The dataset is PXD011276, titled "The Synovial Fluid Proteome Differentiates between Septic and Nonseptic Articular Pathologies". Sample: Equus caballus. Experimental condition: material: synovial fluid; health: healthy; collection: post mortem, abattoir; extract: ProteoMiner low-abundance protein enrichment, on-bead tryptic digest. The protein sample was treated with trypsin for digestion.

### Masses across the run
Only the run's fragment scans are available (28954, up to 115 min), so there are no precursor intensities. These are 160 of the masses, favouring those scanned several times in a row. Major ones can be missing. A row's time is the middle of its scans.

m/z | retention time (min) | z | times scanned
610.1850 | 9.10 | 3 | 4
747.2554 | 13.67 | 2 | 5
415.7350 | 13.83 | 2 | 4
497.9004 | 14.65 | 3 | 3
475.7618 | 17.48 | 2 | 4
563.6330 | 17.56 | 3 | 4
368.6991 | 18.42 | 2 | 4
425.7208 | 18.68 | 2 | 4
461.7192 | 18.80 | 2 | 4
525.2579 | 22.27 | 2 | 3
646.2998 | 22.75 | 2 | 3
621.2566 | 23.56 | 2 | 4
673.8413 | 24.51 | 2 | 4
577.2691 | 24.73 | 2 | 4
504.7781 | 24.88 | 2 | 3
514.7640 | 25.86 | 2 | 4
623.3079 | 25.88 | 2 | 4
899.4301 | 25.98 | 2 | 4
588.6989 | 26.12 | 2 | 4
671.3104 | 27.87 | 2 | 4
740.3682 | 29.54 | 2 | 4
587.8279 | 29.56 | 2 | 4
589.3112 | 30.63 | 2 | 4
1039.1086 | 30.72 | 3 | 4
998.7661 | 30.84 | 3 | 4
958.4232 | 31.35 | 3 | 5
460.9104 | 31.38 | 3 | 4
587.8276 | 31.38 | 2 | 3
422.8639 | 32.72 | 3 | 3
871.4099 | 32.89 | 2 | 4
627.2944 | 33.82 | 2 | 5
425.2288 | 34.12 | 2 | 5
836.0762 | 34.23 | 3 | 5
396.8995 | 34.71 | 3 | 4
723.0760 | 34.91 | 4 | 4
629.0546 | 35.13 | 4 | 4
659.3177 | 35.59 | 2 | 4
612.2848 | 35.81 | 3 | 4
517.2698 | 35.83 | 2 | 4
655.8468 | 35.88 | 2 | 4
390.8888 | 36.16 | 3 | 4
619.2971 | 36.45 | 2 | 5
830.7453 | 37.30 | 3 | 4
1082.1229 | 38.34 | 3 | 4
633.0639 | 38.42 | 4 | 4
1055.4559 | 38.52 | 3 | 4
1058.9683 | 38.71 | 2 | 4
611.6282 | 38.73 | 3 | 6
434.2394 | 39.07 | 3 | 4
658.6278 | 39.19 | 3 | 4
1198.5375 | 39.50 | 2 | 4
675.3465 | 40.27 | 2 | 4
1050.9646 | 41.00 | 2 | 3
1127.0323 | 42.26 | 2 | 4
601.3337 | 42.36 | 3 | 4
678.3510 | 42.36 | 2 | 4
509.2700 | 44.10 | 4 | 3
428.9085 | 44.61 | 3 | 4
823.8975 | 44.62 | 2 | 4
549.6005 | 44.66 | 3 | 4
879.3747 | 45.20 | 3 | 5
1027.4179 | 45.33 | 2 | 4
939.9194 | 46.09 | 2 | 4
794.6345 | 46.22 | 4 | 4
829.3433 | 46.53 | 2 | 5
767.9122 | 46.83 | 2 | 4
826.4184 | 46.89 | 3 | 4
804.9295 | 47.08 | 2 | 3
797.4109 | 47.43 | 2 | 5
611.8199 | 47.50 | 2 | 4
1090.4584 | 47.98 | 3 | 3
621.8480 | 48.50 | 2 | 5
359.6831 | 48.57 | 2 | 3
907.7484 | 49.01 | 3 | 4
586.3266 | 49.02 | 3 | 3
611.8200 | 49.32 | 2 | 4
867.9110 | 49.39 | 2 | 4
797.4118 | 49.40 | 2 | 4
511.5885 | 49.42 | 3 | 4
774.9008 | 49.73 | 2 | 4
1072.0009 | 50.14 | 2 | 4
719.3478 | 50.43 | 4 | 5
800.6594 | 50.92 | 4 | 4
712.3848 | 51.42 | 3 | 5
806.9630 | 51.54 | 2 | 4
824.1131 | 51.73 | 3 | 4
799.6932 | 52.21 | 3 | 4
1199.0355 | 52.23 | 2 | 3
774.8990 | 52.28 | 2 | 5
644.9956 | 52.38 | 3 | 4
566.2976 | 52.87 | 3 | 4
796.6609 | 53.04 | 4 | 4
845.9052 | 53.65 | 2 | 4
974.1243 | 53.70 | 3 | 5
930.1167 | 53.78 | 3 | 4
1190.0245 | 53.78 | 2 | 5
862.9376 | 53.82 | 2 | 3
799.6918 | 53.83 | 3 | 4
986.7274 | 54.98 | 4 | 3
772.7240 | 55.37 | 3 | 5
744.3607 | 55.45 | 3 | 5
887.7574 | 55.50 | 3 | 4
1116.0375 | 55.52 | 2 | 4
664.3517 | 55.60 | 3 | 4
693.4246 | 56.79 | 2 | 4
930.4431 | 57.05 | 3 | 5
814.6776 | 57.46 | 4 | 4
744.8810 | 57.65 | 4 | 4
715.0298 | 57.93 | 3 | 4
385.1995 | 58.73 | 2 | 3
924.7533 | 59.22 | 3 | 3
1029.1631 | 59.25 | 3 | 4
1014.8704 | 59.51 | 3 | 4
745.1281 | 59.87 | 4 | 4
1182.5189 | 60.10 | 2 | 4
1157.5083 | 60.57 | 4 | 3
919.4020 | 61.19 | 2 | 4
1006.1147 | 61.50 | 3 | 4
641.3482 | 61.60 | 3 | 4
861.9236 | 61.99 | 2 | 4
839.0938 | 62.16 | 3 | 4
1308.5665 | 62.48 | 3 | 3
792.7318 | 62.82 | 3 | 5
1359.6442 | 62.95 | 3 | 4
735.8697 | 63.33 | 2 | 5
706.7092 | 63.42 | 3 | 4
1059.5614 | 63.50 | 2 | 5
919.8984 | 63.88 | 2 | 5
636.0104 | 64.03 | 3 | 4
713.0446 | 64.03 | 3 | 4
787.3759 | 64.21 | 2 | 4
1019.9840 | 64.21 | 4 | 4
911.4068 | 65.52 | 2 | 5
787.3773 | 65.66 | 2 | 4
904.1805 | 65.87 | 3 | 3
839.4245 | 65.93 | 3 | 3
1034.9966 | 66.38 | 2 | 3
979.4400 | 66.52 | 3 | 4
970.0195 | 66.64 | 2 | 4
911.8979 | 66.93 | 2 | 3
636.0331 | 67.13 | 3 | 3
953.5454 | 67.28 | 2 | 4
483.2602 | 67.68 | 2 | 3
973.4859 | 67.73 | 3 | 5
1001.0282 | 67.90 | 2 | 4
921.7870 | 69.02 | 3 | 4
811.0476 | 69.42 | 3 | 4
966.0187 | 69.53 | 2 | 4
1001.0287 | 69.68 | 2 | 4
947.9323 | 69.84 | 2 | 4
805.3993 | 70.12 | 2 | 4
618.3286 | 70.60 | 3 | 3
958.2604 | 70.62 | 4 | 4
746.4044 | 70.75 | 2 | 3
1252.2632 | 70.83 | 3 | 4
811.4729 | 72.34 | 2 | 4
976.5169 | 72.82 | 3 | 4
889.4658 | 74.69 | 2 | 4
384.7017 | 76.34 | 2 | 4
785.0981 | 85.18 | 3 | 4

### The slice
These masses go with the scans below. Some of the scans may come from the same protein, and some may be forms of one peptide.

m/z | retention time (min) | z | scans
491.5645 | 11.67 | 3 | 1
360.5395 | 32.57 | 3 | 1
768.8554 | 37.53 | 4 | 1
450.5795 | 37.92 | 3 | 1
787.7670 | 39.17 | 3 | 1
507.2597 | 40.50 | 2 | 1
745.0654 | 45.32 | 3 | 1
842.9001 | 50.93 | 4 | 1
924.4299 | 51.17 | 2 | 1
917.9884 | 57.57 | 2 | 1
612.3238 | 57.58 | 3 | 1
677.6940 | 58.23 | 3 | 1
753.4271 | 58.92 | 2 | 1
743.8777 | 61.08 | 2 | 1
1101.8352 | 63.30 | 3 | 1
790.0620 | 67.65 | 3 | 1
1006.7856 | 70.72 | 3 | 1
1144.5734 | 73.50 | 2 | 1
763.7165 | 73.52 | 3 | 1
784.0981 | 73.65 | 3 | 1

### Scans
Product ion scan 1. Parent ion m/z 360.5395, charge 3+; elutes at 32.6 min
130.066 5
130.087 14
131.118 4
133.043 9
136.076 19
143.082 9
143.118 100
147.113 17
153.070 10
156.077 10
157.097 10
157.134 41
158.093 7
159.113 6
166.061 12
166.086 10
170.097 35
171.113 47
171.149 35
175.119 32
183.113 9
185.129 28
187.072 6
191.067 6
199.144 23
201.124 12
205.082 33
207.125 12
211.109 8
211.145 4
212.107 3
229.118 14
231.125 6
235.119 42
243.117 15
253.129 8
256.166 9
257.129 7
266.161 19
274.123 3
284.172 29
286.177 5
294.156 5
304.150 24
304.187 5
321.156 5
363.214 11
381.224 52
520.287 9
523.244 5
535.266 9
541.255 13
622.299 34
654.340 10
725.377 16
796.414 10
Matched peaks: 147.11 y1, 284.17 y2, 381.22 y3, 541.26 y4, 654.34 y5, 725.38 y6, 796.41 y7, 171.11 b2, 130.09 y1-NH3, 266.16 y2-H2O, 363.21 y3-H2O, 523.24 y4-H2O, 143.12 a2, 256.17 internal IAA, 133.04 immonium C(cam)
Sequence: GLIAALC[Carbamidomethyl]PHK [99%]
Protein: Monocyte differentiation antigen CD14 (CD14, Q9TTT3)

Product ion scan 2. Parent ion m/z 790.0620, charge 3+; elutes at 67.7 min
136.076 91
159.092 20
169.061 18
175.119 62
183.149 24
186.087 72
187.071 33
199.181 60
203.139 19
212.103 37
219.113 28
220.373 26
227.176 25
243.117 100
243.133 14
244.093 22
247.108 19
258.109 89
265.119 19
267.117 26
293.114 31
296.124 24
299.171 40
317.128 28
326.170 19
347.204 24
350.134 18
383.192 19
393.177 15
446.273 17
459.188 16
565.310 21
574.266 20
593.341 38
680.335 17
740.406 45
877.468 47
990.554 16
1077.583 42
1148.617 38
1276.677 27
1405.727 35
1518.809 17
Matched peaks: 175.12 y1, 347.20 y3, 446.27 y4, 593.34 y5, 740.41 y6, 877.47 y7, 990.55 y8, 1077.58 y9, 1148.62 y10, 1276.68 y11, 1405.73 y12, 1518.81 y13, 258.11 b3, 169.06 internal GE-H2O, 186.09 internal GQ, 187.07 internal GE, 199.18 internal LL-CO, 227.18 internal LL, 243.13 internal LE, 265.12 internal EY-CO, 293.11 internal EY, 299.17 internal GQL, 317.13 internal MGQ, 350.13 internal GEY, 136.08 immonium Y
Sequence: AGEYMGQLLEQASLHFFVTAR [99%]
Protein: Coagulation factor XIII A chain (F13A1, F6UZI2)

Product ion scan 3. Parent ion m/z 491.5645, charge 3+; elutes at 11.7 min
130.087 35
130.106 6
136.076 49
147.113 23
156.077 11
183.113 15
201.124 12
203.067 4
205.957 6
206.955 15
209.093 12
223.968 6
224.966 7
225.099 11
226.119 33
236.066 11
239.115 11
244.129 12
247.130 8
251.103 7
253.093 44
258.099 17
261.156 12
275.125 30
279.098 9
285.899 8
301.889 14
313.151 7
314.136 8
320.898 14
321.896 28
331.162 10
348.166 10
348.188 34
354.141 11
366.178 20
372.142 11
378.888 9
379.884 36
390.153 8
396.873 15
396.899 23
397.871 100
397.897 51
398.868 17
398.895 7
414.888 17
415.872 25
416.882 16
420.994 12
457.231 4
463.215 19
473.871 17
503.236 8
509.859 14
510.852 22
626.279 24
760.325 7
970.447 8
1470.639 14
Matched peaks: 147.11 y1, 261.16 y2, 348.19 y3, 463.22 y4, 626.28 y5, 970.45 y8, 366.18 b3, 503.24 b4, 130.09 y1-NH3, 244.13 y2-NH3, 331.16 y3-NH3, 348.17 b3-H2O, 201.12 a2, 354.14 internal HTD, 390.15 internal DHH, 136.08 immonium Y
Sequence: LDHHTDKYDSNK [99%]
Protein: Coagulation factor XIII A chain (F13A1, F6UZI2)

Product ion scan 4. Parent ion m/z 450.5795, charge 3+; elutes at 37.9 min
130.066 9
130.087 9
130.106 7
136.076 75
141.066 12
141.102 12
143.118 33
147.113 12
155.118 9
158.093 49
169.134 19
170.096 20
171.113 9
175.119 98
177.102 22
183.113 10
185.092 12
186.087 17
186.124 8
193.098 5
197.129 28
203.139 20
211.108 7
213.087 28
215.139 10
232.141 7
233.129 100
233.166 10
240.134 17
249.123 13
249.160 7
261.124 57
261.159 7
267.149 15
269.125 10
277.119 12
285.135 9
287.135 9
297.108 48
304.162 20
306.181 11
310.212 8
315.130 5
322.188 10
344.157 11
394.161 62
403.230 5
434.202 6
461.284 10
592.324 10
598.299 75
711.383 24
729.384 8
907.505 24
Matched peaks: 175.12 y1, 304.16 y2, 598.30 y4, 711.38 y5, 907.51 y7, 186.09 b2, 315.13 b3, 434.20 y3-NH3, 158.09 a2, 287.14 a3, 310.21 internal PVL
Sequence: NAEKPVLFFER [99%]
Protein: Deoxycytidine kinase (DCK, F6X3X8)

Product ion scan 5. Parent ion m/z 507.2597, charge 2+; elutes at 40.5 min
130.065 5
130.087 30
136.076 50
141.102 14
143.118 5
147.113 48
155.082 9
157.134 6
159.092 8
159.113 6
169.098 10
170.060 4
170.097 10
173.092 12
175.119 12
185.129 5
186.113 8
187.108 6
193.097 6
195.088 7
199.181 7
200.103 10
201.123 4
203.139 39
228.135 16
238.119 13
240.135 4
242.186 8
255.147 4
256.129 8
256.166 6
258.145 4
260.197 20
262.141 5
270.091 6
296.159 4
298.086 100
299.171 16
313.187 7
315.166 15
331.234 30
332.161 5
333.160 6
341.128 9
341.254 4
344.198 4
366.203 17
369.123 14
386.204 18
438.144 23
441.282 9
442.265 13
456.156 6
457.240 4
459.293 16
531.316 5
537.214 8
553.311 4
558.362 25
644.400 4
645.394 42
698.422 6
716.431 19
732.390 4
Matched peaks: 147.11 y1, 260.20 y2, 331.23 y3, 459.29 y4, 558.36 y5, 645.39 y6, 716.43 y7, 298.09 b3, 369.12 b4, 456.16 b5, 130.09 y1-NH3, 242.19 y2-H2O, 441.28 y4-H2O, 442.27 y4-NH3, 698.42 y7-H2O, 438.14 b5-H2O, 537.21 b6-H2O, 270.09 a3, 341.13 a4, 141.10 internal PA-CO, 155.08 internal GP, 157.13 internal AL-CO, 159.11 internal SV-CO, 169.10 internal PA, 185.13 internal AL, 187.11 internal SV, 200.10 internal QA, 228.14 internal VQ, 238.12 internal PAS-H2O, 240.14 internal ASV-H2O, 256.13 internal PAS, 258.15 internal ASV, 299.17 internal VQA, 313.19 internal QAL, 315.17 internal SVQ, 386.20 internal ASVQ
Sequence: C[Pyro-carbamidomethyl]GPASVQALK [70%]
Protein: Coagulation factor XIII A chain (F13A1, F6UZI2), if the peptide is right

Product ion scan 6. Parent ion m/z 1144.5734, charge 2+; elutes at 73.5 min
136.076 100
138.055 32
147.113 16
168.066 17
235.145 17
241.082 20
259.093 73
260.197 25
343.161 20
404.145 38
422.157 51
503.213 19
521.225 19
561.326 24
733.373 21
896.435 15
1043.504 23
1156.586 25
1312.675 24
Matched peaks: 147.11 y1, 260.20 y2, 561.33 y5, 733.37 y7, 896.44 y8, 1043.50 y9, 1156.59 y10, 1312.68 y12, 259.09 b2, 422.16 b3, 521.23 b4, 241.08 b2-H2O, 404.15 b3-H2O, 503.21 b4-H2O, 343.16 internal LND, 136.08 immonium Y
Sequence: EEYVLNDIGVIFYGDVSDIK [99%]
Protein: Coagulation factor XIII A chain (F13A1, F6UZI2)

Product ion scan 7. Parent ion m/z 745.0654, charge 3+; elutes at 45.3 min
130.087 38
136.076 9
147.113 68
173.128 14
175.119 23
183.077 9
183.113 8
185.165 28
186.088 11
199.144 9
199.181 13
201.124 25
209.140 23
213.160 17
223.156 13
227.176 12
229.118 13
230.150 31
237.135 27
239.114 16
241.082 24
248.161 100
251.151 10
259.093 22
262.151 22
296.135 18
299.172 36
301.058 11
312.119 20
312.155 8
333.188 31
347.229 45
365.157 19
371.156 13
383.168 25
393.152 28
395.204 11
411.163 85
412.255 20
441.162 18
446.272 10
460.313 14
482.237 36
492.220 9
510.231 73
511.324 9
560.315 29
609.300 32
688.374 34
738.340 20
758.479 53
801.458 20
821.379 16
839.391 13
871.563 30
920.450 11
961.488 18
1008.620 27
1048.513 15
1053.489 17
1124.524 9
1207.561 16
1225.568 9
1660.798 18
Matched peaks: 147.11 y1, 248.16 y2, 347.23 y3, 460.31 y4, 758.48 y7, 871.56 y8, 1008.62 y9, 411.16 b4, 510.23 b5, 609.30 b6, 738.34 b7, 839.39 b8, 1053.49 b10, 1124.52 b11, 1225.57 b12, 1660.80 b16, 130.09 y1-NH3, 230.15 y2-H2O, 393.15 b4-H2O, 492.22 b5-H2O, 821.38 b8-H2O, 920.45 b9-H2O, 1207.56 b12-H2O, 383.17 a4, 482.24 a5, 173.13 internal TV-CO, 183.11 internal TV-H2O, 185.17 internal IV-CO, 186.09 internal GQ, 199.14 internal VV, 199.18 internal LI-CO, 201.12 internal TV, 209.14 internal HV-CO, 213.16 internal IV, 223.16 internal HI-CO, 227.18 internal LI, 229.12 internal VE, 237.14 internal HV, 239.11 internal TH, 251.15 internal HI, 296.14 internal GTH, 299.17 internal IGQ, 395.20 internal GTHV, 412.26 internal IGQL
Sequence: DGTHVVETVDATHIGQLIVTK [99%]
Protein: Coagulation factor XIII A chain (F13A1, F6UZI2)

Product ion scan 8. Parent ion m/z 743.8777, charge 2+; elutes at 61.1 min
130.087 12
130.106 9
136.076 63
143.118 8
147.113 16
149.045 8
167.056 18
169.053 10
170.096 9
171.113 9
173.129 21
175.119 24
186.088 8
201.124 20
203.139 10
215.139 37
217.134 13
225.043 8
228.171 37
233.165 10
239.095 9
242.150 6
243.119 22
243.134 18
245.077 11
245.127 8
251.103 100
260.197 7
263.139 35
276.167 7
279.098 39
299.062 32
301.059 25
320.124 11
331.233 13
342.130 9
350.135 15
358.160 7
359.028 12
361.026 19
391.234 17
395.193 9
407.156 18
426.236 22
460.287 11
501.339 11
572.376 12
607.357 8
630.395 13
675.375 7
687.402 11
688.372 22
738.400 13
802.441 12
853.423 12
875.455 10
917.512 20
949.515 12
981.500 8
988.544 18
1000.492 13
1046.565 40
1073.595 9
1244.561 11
Matched peaks: 175.12 y1, 276.17 y2, 460.29 y4, 630.40 y6, 802.44 y8, 949.52 y9, 1046.57 y10, 688.37 y13++, 342.13 b3
Sequence: [Gln->pyro-Glu]-QETVPFGDAVLATR [85%]
Protein: Glutamine-dependent NAD(+) synthetase (NADSYN1, A0A9L0SXH4)
Further peaks fit a co-eluting peptide: DYAGVFM[Oxidation]DAGLALK [z=2] - 147.11 y1, 260.20 y2, 279.10 b2, 331.23 y3, 350.14 b3, 407.16 b4, 501.34 y5, 572.38 y6, 687.40 y7

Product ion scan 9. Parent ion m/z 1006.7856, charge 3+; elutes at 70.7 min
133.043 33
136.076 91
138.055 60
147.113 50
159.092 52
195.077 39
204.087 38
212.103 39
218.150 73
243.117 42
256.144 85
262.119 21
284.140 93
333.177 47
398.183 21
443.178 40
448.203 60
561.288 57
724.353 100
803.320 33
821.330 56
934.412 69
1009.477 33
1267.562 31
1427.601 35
Matched peaks: 147.11 y1, 218.15 y2, 333.18 y3, 448.20 y4, 561.29 y5, 724.35 y6, 1009.48 y9, 1267.56 y11, 1427.60 y12, 212.10 b2, 821.33 b7, 934.41 b8, 195.08 b2-NH3, 803.32 b7-H2O, 256.14 internal PW-CO, 262.12 internal FN, 284.14 internal PW, 398.18 internal NPW, 443.18 internal PETD, 133.04 immonium C(cam), 136.08 immonium Y, 159.09 immonium W
Sequence: NPETDTYILFNPWC[Carbamidomethyl]EEDAVYLDDAK [99%]
Protein: Coagulation factor XIII A chain (F13A1, F6UZI2)

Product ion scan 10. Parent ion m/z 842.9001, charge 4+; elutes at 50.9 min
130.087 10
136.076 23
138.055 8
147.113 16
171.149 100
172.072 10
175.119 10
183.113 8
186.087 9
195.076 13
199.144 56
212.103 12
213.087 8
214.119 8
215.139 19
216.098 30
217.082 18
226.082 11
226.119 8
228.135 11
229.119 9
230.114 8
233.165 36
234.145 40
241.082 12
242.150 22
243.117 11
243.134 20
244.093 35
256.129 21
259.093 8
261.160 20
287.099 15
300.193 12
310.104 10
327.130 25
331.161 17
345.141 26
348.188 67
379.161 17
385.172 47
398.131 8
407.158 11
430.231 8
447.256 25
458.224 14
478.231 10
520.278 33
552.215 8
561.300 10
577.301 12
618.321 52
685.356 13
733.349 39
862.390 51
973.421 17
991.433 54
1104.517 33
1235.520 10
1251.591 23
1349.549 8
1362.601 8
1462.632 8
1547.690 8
Matched peaks: 147.11 y1, 234.15 y2, 348.19 y3, 447.26 y4, 561.30 y5, 618.32 y6, 733.35 y7, 862.39 y8, 991.43 y9, 1104.52 y10, 1251.59 y11, 199.14 b2, 300.19 b3, 577.30 b5, 1362.60 b12, 1547.69 b14, 130.09 y1-NH3, 331.16 y3-NH3, 430.23 y4-NH3, 973.42 y9-H2O, 171.15 a2, 172.07 internal GN, 186.09 internal NA, 212.10 internal QT-H2O, 214.12 internal NV, 215.14 internal LE-CO, 216.10 internal TN, 217.08 internal TD, 228.14 internal NL, 229.12 internal DI, 230.11 internal QT, 233.17 internal IF-CO, 241.08 internal EE-H2O, 242.15 internal LQ, 243.13 internal LE, 259.09 internal EE, 261.16 internal IF, 287.10 internal DGN, 327.13 internal QTD-H2O, 345.14 internal QTD, 379.16 internal TNY, 458.22 internal LQTD, 478.23 internal VTNY, 136.08 immonium Y
Sequence: VVTNYFSAHDNNANLQTDIFLEEDGNVNSK [99%]
Protein: Coagulation factor XIII A chain (F13A1, F6UZI2)

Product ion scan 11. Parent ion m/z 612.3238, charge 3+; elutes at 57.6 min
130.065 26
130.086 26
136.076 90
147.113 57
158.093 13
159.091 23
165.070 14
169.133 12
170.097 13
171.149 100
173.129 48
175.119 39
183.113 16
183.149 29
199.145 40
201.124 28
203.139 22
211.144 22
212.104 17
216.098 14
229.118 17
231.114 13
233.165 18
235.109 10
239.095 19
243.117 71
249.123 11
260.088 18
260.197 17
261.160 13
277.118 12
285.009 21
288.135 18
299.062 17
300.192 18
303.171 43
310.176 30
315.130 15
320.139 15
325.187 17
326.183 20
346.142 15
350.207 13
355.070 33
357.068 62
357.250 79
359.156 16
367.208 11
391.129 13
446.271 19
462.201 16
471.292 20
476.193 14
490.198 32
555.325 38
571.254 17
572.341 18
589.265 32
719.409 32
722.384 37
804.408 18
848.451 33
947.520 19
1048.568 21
Matched peaks: 147.11 y1, 260.20 y2, 357.25 y3, 471.29 y4, 572.34 y5, 719.41 y6, 848.45 y7, 947.52 y8, 1048.57 y9, 199.15 b2, 589.27 b6, 130.09 y1-NH3, 325.19 b4-H2O, 571.25 b6-H2O, 171.15 a2, 260.09 internal GSD, 300.19 internal VVT, 346.14 internal DMV, 359.16 internal VGSD, 391.13 internal GSDM
Sequence: VVGSDMVVTVEFTNPLK [99%]
Protein: Coagulation factor XIII A chain (F13A1, F6UZI2)

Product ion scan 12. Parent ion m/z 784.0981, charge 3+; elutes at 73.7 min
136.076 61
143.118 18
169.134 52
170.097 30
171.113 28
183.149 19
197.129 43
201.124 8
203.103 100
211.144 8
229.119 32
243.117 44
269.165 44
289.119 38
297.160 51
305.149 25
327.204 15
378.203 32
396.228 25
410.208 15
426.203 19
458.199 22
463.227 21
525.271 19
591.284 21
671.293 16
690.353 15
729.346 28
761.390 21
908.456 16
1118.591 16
Matched peaks: 463.23 y5, 591.28 y6, 690.35 y7, 761.39 y8, 908.46 y9, 1118.59 y11, 171.11 b2, 327.20 b4, 143.12 a2
Sequence: AVVGIFSLVTGTSPLFAVQGGSSR [90%]
Protein: Glutamine-dependent NAD(+) synthetase (NADSYN1, A0A9L0SXH4)

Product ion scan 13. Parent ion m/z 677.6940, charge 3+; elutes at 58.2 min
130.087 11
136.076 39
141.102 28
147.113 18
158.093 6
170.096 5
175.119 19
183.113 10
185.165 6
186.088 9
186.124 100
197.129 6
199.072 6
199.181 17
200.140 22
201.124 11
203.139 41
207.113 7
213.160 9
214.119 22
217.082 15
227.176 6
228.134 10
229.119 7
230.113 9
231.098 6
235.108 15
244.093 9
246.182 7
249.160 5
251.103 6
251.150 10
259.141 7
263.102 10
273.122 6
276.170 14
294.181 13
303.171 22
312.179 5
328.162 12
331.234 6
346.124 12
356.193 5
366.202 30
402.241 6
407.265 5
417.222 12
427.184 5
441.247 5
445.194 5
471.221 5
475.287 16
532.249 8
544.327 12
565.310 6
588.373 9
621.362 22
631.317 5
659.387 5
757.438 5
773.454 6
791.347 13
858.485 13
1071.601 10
Matched peaks: 147.11 y1, 294.18 y2, 407.27 y3, 544.33 y4, 757.44 y6, 858.49 y7, 1071.60 y9, 214.12 b2, 328.16 b3, 441.25 b4, 130.09 y1-NH3, 276.17 y2-H2O, 186.12 a2, 356.19 internal NLQ, 471.22 internal NLQD, 136.08 immonium Y
Sequence: [Carbamidomethyl]-GVNLQDYLNVTNVHLFK [70%]
Protein: Coagulation factor XIII A chain (F13A1, F6UZI2), if the peptide is right

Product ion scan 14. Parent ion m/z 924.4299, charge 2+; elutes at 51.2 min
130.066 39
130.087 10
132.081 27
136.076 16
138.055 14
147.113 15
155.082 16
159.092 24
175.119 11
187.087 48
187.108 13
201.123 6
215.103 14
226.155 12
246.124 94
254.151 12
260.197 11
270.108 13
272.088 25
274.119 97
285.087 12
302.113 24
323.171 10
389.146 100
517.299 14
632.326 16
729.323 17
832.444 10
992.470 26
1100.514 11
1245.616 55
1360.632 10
Matched peaks: 147.11 y1, 260.20 y2, 517.30 y4, 632.33 y5, 832.44 y7, 992.47 y8, 1245.62 y11, 1360.63 y12, 274.12 b2, 389.15 b3, 130.09 y1-NH3, 246.12 a2, 155.08 internal PG, 187.11 internal DV-CO, 201.12 internal SL, 215.10 internal DV, 254.15 internal PGV, 270.11 internal DPG, 302.11 internal WD, 159.09 immonium W
Sequence: SWDVDPGVC[Carbamidomethyl]SLDEQLK [99%]
Protein: Microtubule associated protein 1S (MAP1S, F7CBN7)

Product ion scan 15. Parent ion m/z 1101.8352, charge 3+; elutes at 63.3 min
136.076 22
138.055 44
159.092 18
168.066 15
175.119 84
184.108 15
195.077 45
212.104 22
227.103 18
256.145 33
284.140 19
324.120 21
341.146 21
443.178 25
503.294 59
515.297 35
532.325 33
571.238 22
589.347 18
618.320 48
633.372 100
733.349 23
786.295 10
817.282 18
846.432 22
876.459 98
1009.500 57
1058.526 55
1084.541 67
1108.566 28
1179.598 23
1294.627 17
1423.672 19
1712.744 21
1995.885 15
Against scan 9, the neutral mass is about 285.15 Da heavier. Recurring here: that scan's b2. Moved by the same mass: scan 9's y2 to 503.29 (y4 here), y3 to 618.32 (y5 here), y4 to 733.35 (y6 here), y5 to 846.43 (y7 here), y6 to 1009.50 (y8 here).
Matched peaks: 175.12 y1, 503.29 y4, 618.32 y5, 733.35 y6, 846.43 y7, 1009.50 y8, 1108.57 y9, 1179.60 y10, 1294.63 y11, 1423.67 y12, 1712.74 y14, 1995.89 y16, 212.10 b2, 341.15 b3, 195.08 b2-NH3, 324.12 b3-NH3, 184.11 a2, 227.10 internal PE, 256.15 internal PW-CO, 284.14 internal PW, 443.18 internal PETD, 817.28 internal PWC[Carbamidomethyl]EED, 136.08 immonium Y, 159.09 immonium W
Sequence: NPETDTYILFNPWC[Carbamidomethyl]EEDAVYLDDAKER [99%]
Protein: Coagulation factor XIII A chain (F13A1, F6UZI2)

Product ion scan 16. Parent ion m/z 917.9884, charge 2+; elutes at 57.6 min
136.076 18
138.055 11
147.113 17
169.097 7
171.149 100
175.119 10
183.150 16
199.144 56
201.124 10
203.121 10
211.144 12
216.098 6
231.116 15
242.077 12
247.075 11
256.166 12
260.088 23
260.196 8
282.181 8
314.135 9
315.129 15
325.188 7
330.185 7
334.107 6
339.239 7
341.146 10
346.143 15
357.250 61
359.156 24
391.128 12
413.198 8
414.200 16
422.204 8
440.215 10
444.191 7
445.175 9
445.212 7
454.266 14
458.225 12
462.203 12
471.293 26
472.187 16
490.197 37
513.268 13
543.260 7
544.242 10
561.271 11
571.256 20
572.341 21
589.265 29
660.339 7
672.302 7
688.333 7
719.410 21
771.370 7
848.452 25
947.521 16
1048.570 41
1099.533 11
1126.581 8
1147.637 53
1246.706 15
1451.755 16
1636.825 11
The same neutral mass as scan 11, in a different charge state and at about the same time. Recurring here: scan 11's y2, y3, y4, y5, y6, y7, y8 and y9.
Matched peaks: 147.11 y1, 260.20 y2, 357.25 y3, 471.29 y4, 572.34 y5, 719.41 y6, 848.45 y7, 947.52 y8, 1048.57 y9, 1147.64 y10, 1246.71 y11, 1636.83 y15, 199.14 b2, 256.17 b3, 458.23 b5, 589.27 b6, 688.33 b7, 339.24 y3-H2O, 454.27 y4-NH3, 325.19 b4-H2O, 440.22 b5-H2O, 571.26 b6-H2O, 171.15 a2, 561.27 a6, 660.34 a7, 183.15 internal PL-CO, 201.12 internal VT, 203.12 internal MV-CO, 211.14 internal PL, 216.10 internal TN, 231.12 internal MV, 242.08 internal GSD-H2O, 247.08 internal DM, 260.09 internal GSD, 330.19 internal MVV, 334.11 internal SDM, 346.14 internal DMV, 359.16 internal VGSD, 391.13 internal GSDM, 445.21 internal DMVV
Sequence: VVGSDMVVTVEFTNPLK [99%]
Protein: Coagulation factor XIII A chain (F13A1, F6UZI2)

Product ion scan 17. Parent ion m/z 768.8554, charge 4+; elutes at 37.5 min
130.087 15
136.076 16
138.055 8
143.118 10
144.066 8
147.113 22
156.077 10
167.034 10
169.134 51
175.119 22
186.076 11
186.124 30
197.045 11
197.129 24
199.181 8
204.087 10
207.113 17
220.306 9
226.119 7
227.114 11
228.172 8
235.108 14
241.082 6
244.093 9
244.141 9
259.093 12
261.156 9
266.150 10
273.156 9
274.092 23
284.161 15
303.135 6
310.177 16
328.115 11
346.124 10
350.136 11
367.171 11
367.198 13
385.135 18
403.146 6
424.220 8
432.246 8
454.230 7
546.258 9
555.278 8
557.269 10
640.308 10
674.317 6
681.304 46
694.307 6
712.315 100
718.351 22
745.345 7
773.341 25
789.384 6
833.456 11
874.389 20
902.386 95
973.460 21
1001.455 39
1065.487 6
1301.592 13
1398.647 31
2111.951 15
Matched peaks: 147.11 y1, 261.16 y2, 424.22 y3, 681.30 y5, 1301.59 y11, 1398.65 y12, 244.14 b2, 557.27 b5, 773.34 b7, 902.39 b8, 1001.46 b9, 130.09 y1-NH3, 227.11 b2-NH3, 745.35 a7, 874.39 a8, 973.46 a9, 266.15 internal PVS-H2O, 284.16 internal PVS, 328.12 internal ESE-H2O, 346.12 internal ESE, 350.14 internal SFD, 546.26 internal PVSFD, 674.32 internal PVSFDQ, 136.08 immonium Y
Sequence: SRPSESEEVPVSFDQPPEGSHLPC[Carbamidomethyl]YNK [90%]
Protein: RCSD domain containing 1 (RCSD1, A0A9L0S1M4)

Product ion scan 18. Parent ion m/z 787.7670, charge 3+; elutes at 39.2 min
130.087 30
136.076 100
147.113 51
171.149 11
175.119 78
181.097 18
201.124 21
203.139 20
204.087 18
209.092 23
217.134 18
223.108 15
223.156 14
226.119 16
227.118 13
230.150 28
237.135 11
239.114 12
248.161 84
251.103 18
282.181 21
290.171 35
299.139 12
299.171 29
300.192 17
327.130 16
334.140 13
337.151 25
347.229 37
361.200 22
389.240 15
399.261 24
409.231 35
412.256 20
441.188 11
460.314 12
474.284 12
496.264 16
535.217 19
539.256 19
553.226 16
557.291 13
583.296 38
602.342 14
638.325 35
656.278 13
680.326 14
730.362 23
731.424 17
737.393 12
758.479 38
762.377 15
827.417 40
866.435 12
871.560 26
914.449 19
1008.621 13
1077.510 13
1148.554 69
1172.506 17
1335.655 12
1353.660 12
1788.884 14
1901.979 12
Relative to scan 7, this peptide measures about 128.10 Da heavier. The peaks in common include scan 7's y1, y2, y3, y4, y7, y8 and y9. Moved by the same mass: that scan's b4 to 539.26 (b5 here), b5 to 638.33 (b6 here), b6 to 737.39 (b7 here), b7 to 866.44 (b8 here), b12 to 1353.66 (b13 here).
Matched peaks: 147.11 y1, 248.16 y2, 347.23 y3, 460.31 y4, 758.48 y7, 871.56 y8, 1008.62 y9, 539.26 b5, 638.33 b6, 737.39 b7, 866.44 b8, 1353.66 b13, 1788.88 b17, 1901.98 b18, 130.09 y1-NH3, 230.15 y2-H2O, 226.12 b2-H2O, 1335.66 b13-H2O, 299.17 internal IGQ, 412.26 internal IGQL
Sequence: KDGTHVVETVDATHIGQLIVTK [99%]
Protein: Coagulation factor XIII A chain (F13A1, F6UZI2)

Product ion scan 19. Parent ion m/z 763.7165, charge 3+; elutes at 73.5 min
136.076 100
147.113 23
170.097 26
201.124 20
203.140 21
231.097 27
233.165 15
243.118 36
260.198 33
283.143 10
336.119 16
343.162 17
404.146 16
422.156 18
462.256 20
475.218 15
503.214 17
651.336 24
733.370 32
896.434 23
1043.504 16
Matched peaks: 147.11 y1, 260.20 y2, 462.26 y4, 733.37 y7, 896.43 y8, 1043.50 y9, 422.16 b3, 404.15 b3-H2O, 503.21 b4-H2O, 231.10 a2, 336.12 internal YGD, 343.16 internal LND, 136.08 immonium Y
Sequence: EEYVLNDIGVIFYGDVSDIK with an M+1 precursor [85%]
Protein: Coagulation factor XIII A chain (F13A1, F6UZI2)

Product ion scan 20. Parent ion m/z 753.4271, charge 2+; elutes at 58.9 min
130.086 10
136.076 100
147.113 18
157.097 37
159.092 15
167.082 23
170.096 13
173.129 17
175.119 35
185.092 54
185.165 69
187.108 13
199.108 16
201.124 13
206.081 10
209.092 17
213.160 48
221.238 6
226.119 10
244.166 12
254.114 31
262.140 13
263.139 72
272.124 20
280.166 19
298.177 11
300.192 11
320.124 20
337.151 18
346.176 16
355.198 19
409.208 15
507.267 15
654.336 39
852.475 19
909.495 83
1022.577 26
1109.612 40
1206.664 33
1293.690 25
Matched peaks: 175.12 y1, 507.27 y4, 654.34 y5, 852.48 y7, 909.50 y8, 1022.58 y9, 1109.61 y10, 1206.66 y11, 1293.69 y12, 213.16 b2, 300.19 b3, 185.17 a2, 157.10 internal GV, 167.08 internal SP-H2O, 173.13 internal SL-CO, 185.09 internal SP, 187.11 internal VS, 201.12 internal SL, 254.11 internal SPS-H2O, 272.12 internal SPS, 280.17 internal PSL-H2O, 298.18 internal PSL, 355.20 internal PSLG
Sequence: LVSPSLGVVFFNAR [99%]
Protein: Microtubule associated protein 1S (MAP1S, F7CBN7)

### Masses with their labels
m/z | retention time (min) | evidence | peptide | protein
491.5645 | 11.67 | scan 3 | LDHHTDKYDSNK | F13A1
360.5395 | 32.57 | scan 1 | GLIAALC[Carbamidomethyl]PHK | CD14
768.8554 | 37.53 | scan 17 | SRPSESEEVPVSFDQPPEGSHLPC[Carbamidomethyl]YNK | RCSD1
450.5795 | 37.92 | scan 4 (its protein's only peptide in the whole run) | NAEKPVLFFER | DCK (rests on one peptide)
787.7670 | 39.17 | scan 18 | KDGTHVVETVDATHIGQLIVTK | F13A1
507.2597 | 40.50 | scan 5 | C[Pyro-carbamidomethyl]GPASVQALK (uncertain) | F13A1, if the peptide is right
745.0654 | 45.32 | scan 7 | DGTHVVETVDATHIGQLIVTK | F13A1
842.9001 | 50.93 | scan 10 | VVTNYFSAHDNNANLQTDIFLEEDGNVNSK | F13A1
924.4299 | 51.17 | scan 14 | SWDVDPGVC[Carbamidomethyl]SLDEQLK | MAP1S
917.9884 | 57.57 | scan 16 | VVGSDMVVTVEFTNPLK | F13A1
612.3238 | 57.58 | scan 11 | VVGSDMVVTVEFTNPLK | F13A1
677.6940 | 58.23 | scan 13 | [Carbamidomethyl]-GVNLQDYLNVTNVHLFK (uncertain) | F13A1, if the peptide is right
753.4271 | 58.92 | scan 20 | LVSPSLGVVFFNAR | MAP1S
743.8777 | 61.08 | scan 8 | [Gln->pyro-Glu]-QETVPFGDAVLATR | NADSYN1
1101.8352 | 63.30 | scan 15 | NPETDTYILFNPWC[Carbamidomethyl]EEDAVYLDDAKER | F13A1
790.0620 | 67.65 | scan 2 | AGEYMGQLLEQASLHFFVTAR | F13A1
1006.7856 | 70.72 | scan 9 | NPETDTYILFNPWC[Carbamidomethyl]EEDAVYLDDAK | F13A1
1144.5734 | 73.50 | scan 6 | EEYVLNDIGVIFYGDVSDIK | F13A1
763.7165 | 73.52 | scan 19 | EEYVLNDIGVIFYGDVSDIK with an M+1 precursor | F13A1
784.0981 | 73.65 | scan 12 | AVVGIFSLVTGTSPLFAVQGGSSR | NADSYN1

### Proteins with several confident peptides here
- Scans 2, 3, 6, 7, 9, 10, 11, 15, 16, 18 and 19: 9 peptides of Coagulation factor XIII A chain (F13A1, F6UZI2). These scans cover residues 63-74, 176-222, 335-364, 447-468, 592-612 and 642-658 of its 732 residues. Scans 5 and 13 may belong here too.
- Scans 8 and 12: 2 peptides of Glutamine-dependent NAD(+) synthetase (NADSYN1, A0A9L0SXH4). These scans cover residues 159-172 and 459-482 of its 712 residues.
- Scans 14 and 20: 2 peptides of Microtubule associated protein 1S (MAP1S, F7CBN7). These scans cover residues 43-58 and 327-340 of its 1057 residues.